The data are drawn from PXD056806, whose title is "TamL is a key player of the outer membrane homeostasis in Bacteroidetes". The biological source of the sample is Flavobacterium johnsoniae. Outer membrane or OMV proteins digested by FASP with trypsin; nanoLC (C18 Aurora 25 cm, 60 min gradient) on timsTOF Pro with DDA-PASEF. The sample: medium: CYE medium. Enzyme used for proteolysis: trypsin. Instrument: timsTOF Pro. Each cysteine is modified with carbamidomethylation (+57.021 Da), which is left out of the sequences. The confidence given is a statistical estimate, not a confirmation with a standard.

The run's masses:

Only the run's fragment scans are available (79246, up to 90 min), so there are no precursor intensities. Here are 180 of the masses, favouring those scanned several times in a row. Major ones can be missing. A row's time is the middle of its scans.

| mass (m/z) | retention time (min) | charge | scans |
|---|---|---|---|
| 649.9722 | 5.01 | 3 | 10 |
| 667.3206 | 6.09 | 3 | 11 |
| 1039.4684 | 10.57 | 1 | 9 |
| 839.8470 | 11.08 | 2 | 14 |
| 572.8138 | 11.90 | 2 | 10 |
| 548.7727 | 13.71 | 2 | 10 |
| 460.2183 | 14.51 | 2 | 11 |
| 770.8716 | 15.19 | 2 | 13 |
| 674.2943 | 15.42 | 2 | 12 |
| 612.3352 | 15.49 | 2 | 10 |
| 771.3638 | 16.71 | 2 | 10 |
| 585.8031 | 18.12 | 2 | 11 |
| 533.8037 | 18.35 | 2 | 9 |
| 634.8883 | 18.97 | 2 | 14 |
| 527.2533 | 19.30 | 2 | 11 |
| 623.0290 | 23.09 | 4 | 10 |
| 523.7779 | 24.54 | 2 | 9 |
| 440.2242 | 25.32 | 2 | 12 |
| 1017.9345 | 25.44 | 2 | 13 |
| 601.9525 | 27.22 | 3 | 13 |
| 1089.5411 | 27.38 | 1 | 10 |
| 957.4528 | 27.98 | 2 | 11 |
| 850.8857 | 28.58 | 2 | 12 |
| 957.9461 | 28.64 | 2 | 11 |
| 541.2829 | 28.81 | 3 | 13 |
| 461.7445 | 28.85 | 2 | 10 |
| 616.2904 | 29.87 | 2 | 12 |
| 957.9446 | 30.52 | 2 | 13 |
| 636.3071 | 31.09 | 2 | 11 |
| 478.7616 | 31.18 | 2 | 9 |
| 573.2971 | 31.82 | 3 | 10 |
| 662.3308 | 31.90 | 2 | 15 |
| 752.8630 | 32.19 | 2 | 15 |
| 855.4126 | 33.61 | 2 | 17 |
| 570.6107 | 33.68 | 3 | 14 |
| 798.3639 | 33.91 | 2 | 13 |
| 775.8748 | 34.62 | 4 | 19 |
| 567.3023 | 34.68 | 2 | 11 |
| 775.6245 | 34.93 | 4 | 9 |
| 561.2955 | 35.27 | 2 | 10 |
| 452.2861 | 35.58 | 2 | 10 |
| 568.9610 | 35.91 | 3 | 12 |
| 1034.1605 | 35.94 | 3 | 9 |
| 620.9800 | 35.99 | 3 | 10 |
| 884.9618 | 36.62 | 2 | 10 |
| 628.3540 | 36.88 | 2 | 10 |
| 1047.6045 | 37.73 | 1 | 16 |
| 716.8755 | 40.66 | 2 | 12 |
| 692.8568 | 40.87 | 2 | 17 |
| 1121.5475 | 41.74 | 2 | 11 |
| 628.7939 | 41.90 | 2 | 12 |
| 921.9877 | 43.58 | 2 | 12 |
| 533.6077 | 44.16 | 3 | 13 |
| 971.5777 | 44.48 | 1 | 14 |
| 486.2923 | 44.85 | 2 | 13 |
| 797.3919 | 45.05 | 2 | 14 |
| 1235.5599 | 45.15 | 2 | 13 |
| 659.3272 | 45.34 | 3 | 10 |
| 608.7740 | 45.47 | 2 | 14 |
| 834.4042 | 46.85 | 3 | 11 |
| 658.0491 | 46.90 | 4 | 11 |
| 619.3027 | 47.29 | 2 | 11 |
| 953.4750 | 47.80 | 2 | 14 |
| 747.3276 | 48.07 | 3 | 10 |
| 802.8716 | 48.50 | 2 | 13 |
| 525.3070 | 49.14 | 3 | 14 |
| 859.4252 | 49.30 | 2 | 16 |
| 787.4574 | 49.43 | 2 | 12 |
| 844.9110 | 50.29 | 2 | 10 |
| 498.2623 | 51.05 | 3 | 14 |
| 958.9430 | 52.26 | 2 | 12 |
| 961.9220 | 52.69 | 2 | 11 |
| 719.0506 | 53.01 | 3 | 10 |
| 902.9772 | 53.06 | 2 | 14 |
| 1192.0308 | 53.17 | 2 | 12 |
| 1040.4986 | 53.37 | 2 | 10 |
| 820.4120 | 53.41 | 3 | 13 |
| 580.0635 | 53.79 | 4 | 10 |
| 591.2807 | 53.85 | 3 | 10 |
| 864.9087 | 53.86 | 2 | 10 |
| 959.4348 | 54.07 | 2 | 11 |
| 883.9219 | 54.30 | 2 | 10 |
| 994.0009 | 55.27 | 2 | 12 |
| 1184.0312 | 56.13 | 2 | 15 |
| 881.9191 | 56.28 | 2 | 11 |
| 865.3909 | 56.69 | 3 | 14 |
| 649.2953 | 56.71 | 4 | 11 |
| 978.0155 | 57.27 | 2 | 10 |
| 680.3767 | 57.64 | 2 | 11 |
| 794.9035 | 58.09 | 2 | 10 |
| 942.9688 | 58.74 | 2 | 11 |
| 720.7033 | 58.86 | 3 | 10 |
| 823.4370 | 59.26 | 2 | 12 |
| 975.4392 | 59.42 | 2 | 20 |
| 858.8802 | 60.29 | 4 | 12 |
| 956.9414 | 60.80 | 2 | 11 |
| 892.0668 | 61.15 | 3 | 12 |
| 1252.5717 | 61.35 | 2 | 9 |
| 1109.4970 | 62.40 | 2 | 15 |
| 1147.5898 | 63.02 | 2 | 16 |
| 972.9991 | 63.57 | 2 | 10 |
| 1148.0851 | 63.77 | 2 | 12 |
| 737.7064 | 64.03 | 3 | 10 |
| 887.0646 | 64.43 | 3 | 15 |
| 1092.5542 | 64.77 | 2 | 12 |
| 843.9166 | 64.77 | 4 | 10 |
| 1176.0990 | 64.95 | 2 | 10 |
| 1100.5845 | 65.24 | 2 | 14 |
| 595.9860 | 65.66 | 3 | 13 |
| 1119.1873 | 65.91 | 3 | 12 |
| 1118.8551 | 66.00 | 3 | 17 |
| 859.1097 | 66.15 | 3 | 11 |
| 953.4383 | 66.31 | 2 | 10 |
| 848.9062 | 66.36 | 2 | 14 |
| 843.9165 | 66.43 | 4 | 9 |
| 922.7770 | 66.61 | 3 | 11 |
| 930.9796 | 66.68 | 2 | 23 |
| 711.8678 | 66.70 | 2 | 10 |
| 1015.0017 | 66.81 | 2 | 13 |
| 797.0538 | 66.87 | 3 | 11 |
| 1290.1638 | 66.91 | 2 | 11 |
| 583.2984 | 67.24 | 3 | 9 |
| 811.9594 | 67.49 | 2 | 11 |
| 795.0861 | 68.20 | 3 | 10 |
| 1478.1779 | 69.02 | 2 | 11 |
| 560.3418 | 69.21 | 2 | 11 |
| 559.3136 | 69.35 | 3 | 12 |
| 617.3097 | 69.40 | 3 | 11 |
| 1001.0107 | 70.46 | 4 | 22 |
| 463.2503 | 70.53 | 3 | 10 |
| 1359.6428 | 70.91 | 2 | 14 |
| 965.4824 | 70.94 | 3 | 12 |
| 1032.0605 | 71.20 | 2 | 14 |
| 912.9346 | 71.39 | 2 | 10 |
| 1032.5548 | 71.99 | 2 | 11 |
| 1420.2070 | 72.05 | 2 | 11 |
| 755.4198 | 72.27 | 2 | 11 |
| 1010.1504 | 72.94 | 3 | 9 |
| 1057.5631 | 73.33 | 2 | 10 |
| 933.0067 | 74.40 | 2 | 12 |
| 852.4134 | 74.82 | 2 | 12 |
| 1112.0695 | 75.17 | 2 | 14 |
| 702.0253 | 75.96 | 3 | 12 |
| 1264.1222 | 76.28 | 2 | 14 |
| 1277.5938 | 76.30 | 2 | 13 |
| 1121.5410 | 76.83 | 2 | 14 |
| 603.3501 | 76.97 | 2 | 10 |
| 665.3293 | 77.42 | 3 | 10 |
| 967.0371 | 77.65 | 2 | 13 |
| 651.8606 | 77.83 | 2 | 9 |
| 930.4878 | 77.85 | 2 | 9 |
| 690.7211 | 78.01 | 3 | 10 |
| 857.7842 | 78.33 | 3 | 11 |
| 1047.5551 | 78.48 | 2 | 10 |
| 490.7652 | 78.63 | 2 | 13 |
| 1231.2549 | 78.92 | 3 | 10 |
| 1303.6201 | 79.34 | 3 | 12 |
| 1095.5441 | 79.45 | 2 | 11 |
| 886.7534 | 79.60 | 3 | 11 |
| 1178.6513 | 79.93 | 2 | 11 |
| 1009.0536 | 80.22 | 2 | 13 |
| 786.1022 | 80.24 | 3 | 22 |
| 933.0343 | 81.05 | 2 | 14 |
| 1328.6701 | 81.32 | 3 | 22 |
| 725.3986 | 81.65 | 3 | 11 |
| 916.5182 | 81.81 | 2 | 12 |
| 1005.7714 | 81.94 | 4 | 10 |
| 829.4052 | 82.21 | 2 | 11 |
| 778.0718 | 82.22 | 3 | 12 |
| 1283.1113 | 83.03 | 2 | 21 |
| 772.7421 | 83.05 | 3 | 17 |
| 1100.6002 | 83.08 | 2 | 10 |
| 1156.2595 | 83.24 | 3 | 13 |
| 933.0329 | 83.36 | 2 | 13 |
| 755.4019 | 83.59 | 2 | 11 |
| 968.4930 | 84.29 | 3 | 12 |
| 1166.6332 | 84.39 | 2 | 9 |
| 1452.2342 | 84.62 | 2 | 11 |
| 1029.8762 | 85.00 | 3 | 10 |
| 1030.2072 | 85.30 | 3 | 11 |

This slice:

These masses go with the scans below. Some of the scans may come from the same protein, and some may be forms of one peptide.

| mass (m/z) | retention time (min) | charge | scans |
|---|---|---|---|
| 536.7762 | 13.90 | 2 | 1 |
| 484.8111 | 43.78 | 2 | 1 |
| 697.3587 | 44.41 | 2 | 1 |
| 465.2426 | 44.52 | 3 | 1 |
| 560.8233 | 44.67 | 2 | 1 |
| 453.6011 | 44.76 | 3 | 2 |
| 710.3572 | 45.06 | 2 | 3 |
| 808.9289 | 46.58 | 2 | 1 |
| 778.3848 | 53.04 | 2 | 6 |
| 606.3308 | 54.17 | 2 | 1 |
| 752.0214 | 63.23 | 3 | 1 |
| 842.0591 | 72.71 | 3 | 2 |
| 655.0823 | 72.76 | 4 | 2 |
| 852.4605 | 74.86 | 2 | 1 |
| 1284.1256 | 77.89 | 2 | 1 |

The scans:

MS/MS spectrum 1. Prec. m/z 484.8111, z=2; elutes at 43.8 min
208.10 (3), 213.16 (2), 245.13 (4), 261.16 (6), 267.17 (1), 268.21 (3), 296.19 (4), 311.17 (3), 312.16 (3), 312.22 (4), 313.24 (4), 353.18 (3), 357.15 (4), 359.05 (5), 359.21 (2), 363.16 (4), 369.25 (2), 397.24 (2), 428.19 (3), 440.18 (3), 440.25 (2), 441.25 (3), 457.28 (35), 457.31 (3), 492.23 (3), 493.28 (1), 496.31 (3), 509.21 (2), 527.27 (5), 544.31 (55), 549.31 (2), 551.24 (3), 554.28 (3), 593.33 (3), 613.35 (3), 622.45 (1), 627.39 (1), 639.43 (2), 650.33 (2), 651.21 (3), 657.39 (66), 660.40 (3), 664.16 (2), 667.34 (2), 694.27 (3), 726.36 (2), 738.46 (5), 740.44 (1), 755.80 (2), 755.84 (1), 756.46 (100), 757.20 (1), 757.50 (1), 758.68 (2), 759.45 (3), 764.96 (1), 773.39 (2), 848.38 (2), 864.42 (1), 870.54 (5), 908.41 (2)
Peptide matches:
- VIVLSPVNK - very strong, 99%
What each peak is: 756.46: y7 | 657.39: y6 | 544.31: y5 | 457.28: y4 | 261.16: y2 | 738.46: y7-H2O | 311.17: int. PVN | 440.25: y4-NH3

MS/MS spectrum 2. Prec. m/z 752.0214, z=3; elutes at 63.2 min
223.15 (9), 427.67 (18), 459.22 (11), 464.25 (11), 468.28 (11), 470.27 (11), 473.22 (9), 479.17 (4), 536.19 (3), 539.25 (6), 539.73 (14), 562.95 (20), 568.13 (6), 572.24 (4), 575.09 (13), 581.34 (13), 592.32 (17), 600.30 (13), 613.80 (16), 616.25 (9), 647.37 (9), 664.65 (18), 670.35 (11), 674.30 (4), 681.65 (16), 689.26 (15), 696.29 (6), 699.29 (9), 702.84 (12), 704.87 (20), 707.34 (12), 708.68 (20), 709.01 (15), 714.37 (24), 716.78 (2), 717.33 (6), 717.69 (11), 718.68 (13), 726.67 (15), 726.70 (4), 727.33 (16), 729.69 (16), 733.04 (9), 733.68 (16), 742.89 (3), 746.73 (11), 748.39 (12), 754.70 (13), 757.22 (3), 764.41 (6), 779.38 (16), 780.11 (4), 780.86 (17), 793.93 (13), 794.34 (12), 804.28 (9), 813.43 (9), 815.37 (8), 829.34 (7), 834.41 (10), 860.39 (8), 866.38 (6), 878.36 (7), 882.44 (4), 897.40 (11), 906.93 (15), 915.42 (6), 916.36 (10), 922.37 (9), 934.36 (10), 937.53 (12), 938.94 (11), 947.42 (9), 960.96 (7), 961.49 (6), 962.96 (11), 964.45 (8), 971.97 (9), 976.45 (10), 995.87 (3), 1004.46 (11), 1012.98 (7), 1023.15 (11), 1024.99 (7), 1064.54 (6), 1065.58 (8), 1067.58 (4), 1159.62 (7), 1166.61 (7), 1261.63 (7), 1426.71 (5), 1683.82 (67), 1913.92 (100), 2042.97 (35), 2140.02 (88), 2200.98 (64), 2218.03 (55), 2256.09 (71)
Peptide matches:
- NPETEQESLYKDLDQMSVK - very strong, 99%
What each peak is: 1913.92: y16 | 2140.02: y18 | 1683.82: y14 | 2042.97: y17 | 704.87: y12-H2O²⁺ | 592.32: y5 | 613.80: y10²⁺ | 906.93: y15²⁺ | 707.34: y6 | 464.25: y4 | 459.22: y8-H2O²⁺ | 670.35: y11²⁺ | 699.29: b6 | 1012.98: y17-H2O²⁺ | 1426.71: y12

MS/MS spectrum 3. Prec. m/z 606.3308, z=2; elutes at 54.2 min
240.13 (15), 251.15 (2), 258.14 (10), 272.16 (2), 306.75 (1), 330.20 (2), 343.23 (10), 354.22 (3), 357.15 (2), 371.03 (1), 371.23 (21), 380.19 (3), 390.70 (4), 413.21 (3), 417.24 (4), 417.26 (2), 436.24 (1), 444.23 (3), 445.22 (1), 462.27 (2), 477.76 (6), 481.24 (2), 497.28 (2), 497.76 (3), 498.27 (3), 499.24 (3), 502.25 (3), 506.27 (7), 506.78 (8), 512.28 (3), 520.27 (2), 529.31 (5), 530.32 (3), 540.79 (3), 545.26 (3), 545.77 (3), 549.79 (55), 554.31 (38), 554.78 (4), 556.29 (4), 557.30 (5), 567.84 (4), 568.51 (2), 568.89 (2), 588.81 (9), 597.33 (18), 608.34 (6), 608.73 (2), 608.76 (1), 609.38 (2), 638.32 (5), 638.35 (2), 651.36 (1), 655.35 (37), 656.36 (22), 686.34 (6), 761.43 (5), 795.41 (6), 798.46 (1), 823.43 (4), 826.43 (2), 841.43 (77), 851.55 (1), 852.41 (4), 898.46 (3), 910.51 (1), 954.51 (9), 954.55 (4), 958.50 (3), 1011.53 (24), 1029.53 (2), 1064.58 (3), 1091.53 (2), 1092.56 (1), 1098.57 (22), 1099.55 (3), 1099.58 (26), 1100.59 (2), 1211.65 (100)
Peptide matches:
- LSGLWTHLER - very strong, 99%
What each peak is: 1211.65: p | 841.43: y6 | 549.79: y9²⁺ | 554.31: y4 | 655.35: y5 | 1099.58: y9 M+1 | 1011.53: y8 | 1098.57: y9 | 371.23: b4 | 597.33: p-H2O²⁺ | 240.13: b3-H2O | 343.23: a4 | 258.14: b3 | 954.51: y7 | 506.27: y8²⁺ | 795.41: b7 | 477.76: y7²⁺ | 529.31: a5 | 638.32: y5-NH3 | 557.30: b5 | 417.24: y3 | 823.43: y6-H2O | 497.76: y8-NH3²⁺ | 540.79: y9-H2O²⁺ | 380.19: int. HLE

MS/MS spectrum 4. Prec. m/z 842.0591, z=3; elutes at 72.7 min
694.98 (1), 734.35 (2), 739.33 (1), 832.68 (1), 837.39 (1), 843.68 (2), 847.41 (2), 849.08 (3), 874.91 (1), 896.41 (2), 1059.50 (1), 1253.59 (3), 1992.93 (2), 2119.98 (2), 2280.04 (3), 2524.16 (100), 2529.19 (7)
Peptide matches:
- FPYNNFLYPDYKDAIEKEEE - strong, 90%
What each peak is: 2524.16: p | 1253.59: y10 | 2280.04: y18 | 847.41: y7 | 896.41: b7 | 1059.50: b8 | 874.91: b14²⁺

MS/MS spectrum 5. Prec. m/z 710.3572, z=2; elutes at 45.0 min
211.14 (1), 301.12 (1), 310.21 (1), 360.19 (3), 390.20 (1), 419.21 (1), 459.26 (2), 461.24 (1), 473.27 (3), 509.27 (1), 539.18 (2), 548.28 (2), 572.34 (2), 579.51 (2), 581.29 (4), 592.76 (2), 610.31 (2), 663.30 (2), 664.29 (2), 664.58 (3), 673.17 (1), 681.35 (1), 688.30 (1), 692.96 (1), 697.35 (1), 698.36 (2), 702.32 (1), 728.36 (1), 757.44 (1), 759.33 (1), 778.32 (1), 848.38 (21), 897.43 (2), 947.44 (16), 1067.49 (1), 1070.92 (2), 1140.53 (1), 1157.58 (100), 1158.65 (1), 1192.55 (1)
Peptide matches: no reliable match

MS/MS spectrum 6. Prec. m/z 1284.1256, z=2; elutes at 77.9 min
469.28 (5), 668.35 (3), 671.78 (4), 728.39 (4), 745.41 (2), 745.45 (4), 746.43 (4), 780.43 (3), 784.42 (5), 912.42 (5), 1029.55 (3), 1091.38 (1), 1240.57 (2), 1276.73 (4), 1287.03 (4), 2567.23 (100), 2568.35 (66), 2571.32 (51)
Peptide matches:
- INAGIYIPDADNNWTEIANFSTK - weak, 60%
What each peak is: 2567.23: p | 469.28: b5 | 728.39: b7-NH3 | 780.43: y7 | 1240.57: b12-NH3 | 745.41: b7

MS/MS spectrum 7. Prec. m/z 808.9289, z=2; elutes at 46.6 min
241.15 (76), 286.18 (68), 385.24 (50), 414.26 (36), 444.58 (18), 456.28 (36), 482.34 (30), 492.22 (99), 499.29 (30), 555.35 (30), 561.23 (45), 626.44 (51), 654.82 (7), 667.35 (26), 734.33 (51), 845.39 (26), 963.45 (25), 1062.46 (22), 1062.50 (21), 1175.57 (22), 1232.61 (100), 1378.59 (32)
Peptide matches:
- TAIVGIVTQNQSEEK - strong, 90%
What each peak is: 1232.61: y11 | 286.18: b3 | 734.33: y6 | 385.24: b4 | 555.35: b6 | 963.45: y8 | 1175.57: y10 | 1062.50: y9

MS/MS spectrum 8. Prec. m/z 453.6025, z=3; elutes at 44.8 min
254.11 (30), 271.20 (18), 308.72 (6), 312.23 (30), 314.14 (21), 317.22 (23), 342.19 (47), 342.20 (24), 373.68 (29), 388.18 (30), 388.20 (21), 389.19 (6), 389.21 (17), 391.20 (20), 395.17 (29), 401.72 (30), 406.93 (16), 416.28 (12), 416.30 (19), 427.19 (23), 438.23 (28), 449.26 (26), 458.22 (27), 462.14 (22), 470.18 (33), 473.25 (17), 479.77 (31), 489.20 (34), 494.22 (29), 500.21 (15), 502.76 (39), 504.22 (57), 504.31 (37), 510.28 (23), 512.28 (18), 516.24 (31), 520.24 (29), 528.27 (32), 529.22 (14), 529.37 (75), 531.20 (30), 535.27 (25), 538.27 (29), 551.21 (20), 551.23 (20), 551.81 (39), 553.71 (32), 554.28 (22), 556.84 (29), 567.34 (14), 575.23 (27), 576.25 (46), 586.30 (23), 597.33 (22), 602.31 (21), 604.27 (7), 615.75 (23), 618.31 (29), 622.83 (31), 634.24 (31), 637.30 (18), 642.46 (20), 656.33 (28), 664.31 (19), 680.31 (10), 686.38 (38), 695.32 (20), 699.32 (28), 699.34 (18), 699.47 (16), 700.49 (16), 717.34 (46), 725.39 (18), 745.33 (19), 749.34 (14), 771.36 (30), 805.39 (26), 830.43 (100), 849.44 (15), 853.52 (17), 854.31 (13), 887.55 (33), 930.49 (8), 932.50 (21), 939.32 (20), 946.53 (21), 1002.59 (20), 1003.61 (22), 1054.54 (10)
Peptide matches:
- IDKDTSGLLVVAK - very strong, 99%
What each peak is: 830.43: b8 | 529.37: y5 | 717.34: b7 | 887.55: y9 | 556.84: y11-H2O²⁺ | 699.32: b7-H2O | 317.22: y3 | 642.46: y6 | 1002.59: y10 | 699.47: y7 | 416.28: y4

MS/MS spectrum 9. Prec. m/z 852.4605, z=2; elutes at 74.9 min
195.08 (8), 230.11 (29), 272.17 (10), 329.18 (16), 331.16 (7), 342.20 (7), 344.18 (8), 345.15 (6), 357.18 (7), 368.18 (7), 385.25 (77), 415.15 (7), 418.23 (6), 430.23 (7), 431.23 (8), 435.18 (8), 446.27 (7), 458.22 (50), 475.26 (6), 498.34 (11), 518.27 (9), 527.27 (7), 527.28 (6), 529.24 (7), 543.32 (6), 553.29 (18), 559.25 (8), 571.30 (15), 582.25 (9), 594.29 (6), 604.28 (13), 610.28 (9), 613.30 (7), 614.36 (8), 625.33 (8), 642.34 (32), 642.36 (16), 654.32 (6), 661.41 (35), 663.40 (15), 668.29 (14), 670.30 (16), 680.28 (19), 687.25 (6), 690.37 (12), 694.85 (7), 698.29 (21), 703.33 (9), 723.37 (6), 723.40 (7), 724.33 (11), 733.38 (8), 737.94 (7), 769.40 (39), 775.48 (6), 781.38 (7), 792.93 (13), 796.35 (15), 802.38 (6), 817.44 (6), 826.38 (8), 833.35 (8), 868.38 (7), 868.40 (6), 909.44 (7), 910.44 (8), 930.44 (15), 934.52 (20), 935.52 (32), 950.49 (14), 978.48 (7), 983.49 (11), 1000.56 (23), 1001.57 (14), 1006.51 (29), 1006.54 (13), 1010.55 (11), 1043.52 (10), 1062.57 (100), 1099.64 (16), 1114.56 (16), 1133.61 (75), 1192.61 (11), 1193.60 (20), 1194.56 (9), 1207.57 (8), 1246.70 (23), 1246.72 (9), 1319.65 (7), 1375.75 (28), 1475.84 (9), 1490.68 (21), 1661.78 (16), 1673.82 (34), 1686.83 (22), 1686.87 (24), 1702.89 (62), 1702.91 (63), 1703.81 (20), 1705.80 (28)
Peptide matches:
- TQVELAQCIYLLPR - very strong, 99%
What each peak is: 1062.57: y8 | 385.25: y3 | 1133.61: y9 | 458.22: b4 | 661.41: y5 | 642.34: b6 | 230.11: b2 | 1375.75: y11 | 1246.70: y10 | 934.52: y7 | 553.29: b5-H2O | 329.18: b3 | 571.30: b5 | 930.44: b8 | 792.93: y13-H2O²⁺ | 498.34: y4 | 272.17: y2 | 1043.52: b9 | 625.33: b6-NH3 | 357.18: int. QVE | 1319.65: b11 | 342.20: int. VEL | 430.23: a4 | 543.32: a5

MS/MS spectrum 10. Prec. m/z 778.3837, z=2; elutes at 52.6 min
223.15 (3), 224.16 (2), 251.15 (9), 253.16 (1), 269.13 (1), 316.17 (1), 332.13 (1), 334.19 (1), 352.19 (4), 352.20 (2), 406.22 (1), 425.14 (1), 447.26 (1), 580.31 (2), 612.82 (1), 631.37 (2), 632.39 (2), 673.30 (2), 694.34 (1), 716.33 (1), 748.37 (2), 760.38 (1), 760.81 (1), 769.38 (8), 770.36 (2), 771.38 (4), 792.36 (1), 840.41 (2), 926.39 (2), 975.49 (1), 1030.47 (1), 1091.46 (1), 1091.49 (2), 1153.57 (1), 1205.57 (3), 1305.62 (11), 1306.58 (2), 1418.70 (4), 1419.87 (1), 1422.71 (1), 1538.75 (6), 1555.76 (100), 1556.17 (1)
Peptide matches:
- HLTIDDDDLITER - very strong, 99%
What each peak is: 1555.76: p | 1305.62: y11 | 251.15: b2 | 769.38: p-H2O²⁺ | 1418.70: y12 | 223.15: a2 | 631.37: y5 | 580.31: b5 | 1091.49: y9 | 352.20: b3 | 334.19: b3-H2O | 792.36: b7-H2O

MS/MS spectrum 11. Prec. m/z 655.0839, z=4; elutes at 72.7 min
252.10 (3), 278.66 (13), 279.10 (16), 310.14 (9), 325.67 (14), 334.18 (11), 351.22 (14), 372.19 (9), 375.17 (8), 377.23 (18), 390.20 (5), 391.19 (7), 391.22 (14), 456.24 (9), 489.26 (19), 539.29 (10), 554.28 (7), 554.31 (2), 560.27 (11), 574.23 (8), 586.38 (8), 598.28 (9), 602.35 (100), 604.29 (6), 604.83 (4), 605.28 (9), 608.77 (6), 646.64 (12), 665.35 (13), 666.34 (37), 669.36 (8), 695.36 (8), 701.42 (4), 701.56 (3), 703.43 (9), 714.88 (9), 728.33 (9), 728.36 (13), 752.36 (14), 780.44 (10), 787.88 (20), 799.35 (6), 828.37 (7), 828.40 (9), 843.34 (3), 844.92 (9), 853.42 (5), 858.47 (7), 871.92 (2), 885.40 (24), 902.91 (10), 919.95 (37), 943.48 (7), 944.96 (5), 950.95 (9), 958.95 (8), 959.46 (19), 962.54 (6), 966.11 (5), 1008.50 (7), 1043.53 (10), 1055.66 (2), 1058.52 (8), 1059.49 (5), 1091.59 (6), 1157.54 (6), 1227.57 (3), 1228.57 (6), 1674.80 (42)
Peptide matches:
- LGRPDQLYDMVHTENFVLVDQK - very strong, 99%
What each peak is: 602.35: y5 | 1674.80: y14 | 885.40: b15²⁺ | 489.26: y4 | 279.10: int. YD | 351.22: y6²⁺ | 325.67: b6-NH3²⁺ | 665.35: y11²⁺ | 334.18: b6²⁺ | 539.29: b5 | 780.44: b7 | 372.19: y3-H2O | 714.88: y12²⁺ | 828.40: b14²⁺ | 1058.52: b9 | 958.95: b16²⁺ | 1008.50: b17²⁺ | 1091.59: y9 | 962.54: y8 | 390.20: y3 | 701.42: y6 | 1227.57: b21-NH3²⁺

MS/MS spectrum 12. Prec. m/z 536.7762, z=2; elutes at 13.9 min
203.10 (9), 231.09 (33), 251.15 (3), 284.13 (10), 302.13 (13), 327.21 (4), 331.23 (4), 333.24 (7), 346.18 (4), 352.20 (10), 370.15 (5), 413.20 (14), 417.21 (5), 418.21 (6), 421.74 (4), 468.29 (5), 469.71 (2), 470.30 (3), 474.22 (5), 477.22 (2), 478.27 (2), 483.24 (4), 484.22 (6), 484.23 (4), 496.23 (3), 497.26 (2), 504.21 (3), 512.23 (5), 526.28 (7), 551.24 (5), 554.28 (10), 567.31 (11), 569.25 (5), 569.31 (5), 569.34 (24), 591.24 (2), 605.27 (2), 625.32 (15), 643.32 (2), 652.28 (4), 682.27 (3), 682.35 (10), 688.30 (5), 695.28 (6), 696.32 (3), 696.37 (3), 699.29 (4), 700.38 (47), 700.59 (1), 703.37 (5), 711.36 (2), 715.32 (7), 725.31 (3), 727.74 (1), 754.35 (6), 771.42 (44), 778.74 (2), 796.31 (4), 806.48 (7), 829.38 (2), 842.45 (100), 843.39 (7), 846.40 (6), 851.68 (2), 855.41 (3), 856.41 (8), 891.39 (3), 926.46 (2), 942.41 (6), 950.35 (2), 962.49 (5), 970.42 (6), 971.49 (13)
Peptide matches:
- TEAAMTHLAK - very strong, 99%
What each peak is: 842.45: y8 | 700.38: y6 | 771.42: y7 | 231.09: b2 | 569.34: y5 | 971.49: y9 | 302.13: b3 | 352.20: int. THL | 284.13: b3-H2O | 203.10: a2 | 370.15: int. MTH | 468.29: y4 | 331.23: y3 | 421.74: y8²⁺ | 483.24: int. MTHL | 504.21: b5 | 855.41: b8 | 605.27: b6 | 926.46: b9

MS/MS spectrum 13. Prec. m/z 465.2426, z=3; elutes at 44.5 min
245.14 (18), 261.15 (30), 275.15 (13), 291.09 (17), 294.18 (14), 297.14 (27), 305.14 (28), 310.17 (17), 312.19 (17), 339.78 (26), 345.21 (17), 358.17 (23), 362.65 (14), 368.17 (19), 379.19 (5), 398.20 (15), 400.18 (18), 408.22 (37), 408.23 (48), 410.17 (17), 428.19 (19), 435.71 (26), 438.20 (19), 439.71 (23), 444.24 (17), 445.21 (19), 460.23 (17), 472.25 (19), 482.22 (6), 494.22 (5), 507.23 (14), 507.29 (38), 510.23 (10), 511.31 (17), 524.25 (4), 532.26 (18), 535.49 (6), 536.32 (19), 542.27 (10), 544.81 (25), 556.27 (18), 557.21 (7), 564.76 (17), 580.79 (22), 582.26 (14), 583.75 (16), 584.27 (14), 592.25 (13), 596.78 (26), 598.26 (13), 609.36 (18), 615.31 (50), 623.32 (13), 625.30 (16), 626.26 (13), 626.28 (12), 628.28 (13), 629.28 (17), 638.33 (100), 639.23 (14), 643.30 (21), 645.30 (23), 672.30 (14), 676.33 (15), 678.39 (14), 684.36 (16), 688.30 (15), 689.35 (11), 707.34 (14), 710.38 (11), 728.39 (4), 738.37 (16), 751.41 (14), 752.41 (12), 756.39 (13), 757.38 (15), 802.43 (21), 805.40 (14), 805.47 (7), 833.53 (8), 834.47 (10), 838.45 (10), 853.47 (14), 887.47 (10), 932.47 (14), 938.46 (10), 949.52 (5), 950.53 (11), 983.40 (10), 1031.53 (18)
Peptide matches:
- SNDKPTIMVFNK - strong, 90%
What each peak is: 638.33: y5 | 615.31: b11-H2O²⁺ | 408.23: y3 | 507.29: y4 | 435.71: b8-NH3²⁺ | 358.17: int. NDK | 643.30: b6 | 445.21: b4 | 312.19: int. PTI | 625.30: b6-H2O | 738.37: b7-H2O | 751.41: y6 | 294.18: int. PTI-H2O | 756.39: b7 | 626.28: b6-NH3 | 834.47: y7-H2O | 949.52: y8 | 524.25: b5-H2O | 728.39: a7

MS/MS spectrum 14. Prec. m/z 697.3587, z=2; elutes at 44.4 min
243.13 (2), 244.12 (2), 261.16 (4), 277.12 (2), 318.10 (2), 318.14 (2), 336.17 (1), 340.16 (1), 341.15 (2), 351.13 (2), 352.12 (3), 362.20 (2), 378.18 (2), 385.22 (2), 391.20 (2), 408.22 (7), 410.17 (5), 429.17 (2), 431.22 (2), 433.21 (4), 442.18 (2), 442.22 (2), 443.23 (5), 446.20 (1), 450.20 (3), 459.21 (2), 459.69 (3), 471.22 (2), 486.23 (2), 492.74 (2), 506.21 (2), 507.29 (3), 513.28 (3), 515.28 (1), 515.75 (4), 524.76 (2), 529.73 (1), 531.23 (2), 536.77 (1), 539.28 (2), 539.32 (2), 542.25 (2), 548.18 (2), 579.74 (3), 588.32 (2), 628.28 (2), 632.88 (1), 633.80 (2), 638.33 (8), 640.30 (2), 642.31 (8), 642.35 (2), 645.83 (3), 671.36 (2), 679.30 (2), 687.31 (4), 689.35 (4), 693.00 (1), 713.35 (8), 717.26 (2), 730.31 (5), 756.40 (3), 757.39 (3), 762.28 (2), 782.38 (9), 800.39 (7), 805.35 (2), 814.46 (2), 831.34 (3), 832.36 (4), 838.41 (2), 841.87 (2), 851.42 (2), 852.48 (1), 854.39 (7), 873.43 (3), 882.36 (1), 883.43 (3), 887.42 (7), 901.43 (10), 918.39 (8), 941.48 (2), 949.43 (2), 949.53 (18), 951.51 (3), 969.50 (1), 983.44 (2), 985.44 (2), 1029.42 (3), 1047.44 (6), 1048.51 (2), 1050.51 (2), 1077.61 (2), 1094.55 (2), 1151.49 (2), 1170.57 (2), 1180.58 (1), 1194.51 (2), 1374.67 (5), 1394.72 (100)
Same neutral mass as scan 13, at another charge and at about the same time. The peaks in common include that scan's b7, y3, y4, y5 and y8.
Peptide matches:
- SNDKPTIMVFNK - very strong, 99%
What each peak is: 949.53: y8 | 638.33: y5 | 408.22: y3 | 887.42: b8 | 261.16: y2 | 756.40: b7 | 507.29: y4 | 1077.61: y9 | 244.12: y2-NH3 | 539.32: y9²⁺ | 391.20: y3-NH3 | 542.25: b5

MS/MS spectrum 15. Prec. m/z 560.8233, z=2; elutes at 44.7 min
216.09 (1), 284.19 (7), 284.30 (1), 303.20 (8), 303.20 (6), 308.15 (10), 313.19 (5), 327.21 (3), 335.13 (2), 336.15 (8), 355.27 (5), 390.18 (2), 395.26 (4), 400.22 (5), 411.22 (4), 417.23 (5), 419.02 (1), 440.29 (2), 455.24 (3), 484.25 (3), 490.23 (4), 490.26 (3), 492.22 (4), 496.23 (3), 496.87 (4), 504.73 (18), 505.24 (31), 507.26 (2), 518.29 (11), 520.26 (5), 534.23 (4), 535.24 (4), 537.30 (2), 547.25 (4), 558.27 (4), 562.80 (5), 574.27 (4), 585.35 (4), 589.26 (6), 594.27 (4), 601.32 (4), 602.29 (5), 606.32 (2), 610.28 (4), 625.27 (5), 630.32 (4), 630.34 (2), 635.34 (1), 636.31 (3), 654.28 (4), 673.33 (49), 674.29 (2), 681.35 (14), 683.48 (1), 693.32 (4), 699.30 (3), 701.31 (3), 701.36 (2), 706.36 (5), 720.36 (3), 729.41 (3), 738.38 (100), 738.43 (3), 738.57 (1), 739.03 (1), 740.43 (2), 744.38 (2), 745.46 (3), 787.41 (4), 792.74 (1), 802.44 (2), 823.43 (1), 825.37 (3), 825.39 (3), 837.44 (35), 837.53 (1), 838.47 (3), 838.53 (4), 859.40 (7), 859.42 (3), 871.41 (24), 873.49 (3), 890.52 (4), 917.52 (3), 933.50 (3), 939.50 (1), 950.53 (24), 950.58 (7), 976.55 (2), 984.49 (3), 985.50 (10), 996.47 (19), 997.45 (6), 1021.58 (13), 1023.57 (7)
Peptide matches:
- VALVGYTNVGK - very strong, 99%
What each peak is: 738.38: y7 | 837.44: y8 | 950.53: y9 | 681.35: y6 | 1021.58: y10 | 518.29: y5 | 284.19: b3 | 303.20: y3 | 400.22: y4-NH3 | 585.35: b6-H2O | 720.36: y7-H2O | 917.52: b9 | 933.50: y9-NH3 | 440.29: b5

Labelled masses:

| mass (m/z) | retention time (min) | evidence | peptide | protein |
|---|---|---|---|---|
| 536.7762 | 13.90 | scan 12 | TEAAMTHLAK | Pseudouridine synthase (A0A1M5M353) |
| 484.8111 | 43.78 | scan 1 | VIVLSPVNK | Septal ring factor EnvC, activator of murein hydrolases AmiA and AmiB (A0A1M5HIX9) |
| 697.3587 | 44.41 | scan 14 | SNDKPTIMVFNK | hflX |
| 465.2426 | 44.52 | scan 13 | SNDKPTIMVFNK | hflX |
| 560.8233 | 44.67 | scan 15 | VALVGYTNVGK | hflX |
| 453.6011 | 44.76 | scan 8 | IDKDTSGLLVVAK | Pseudouridine synthase (A0A1M5M353) |
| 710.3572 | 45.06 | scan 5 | no label | - |
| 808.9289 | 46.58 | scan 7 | TAIVGIVTQNQSEEK | hflX |
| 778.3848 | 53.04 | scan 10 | HLTIDDDDLITER | hflX |
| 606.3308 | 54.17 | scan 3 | LSGLWTHLER | hflX |
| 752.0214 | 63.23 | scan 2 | NPETEQESLYKDLDQMSVK | murQ |
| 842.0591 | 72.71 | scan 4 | FPYNNFLYPDYKDAIEKEEE | hflX |
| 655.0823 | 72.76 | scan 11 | LGRPDQLYDMVHTENFVLVDQK | Protein SCO1/2 (A0A1M5RG84) |
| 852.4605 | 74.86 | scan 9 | TQVELAQCIYLLPR | hflX |
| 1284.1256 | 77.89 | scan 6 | INAGIYIPDADNNWTEIANFSTK (uncertain) | Uncharacterized protein (A5FEL3), if the peptide is right |

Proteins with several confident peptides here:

- Scans 3, 4, 7, 9, 10, 13, 14 and 15: 7 peptides of GTPase HflX (hflX, A5FKR3). These scans cover residues 12-26, 126-149, 202-212, 308-319, 325-337 and 390-409 of its 409 residues.
- Scans 8 and 12: 2 peptides of Pseudouridine synthase (SAMN05444388_10430, A0A1M5M353). These scans cover residues 152-174 of its 347 residues.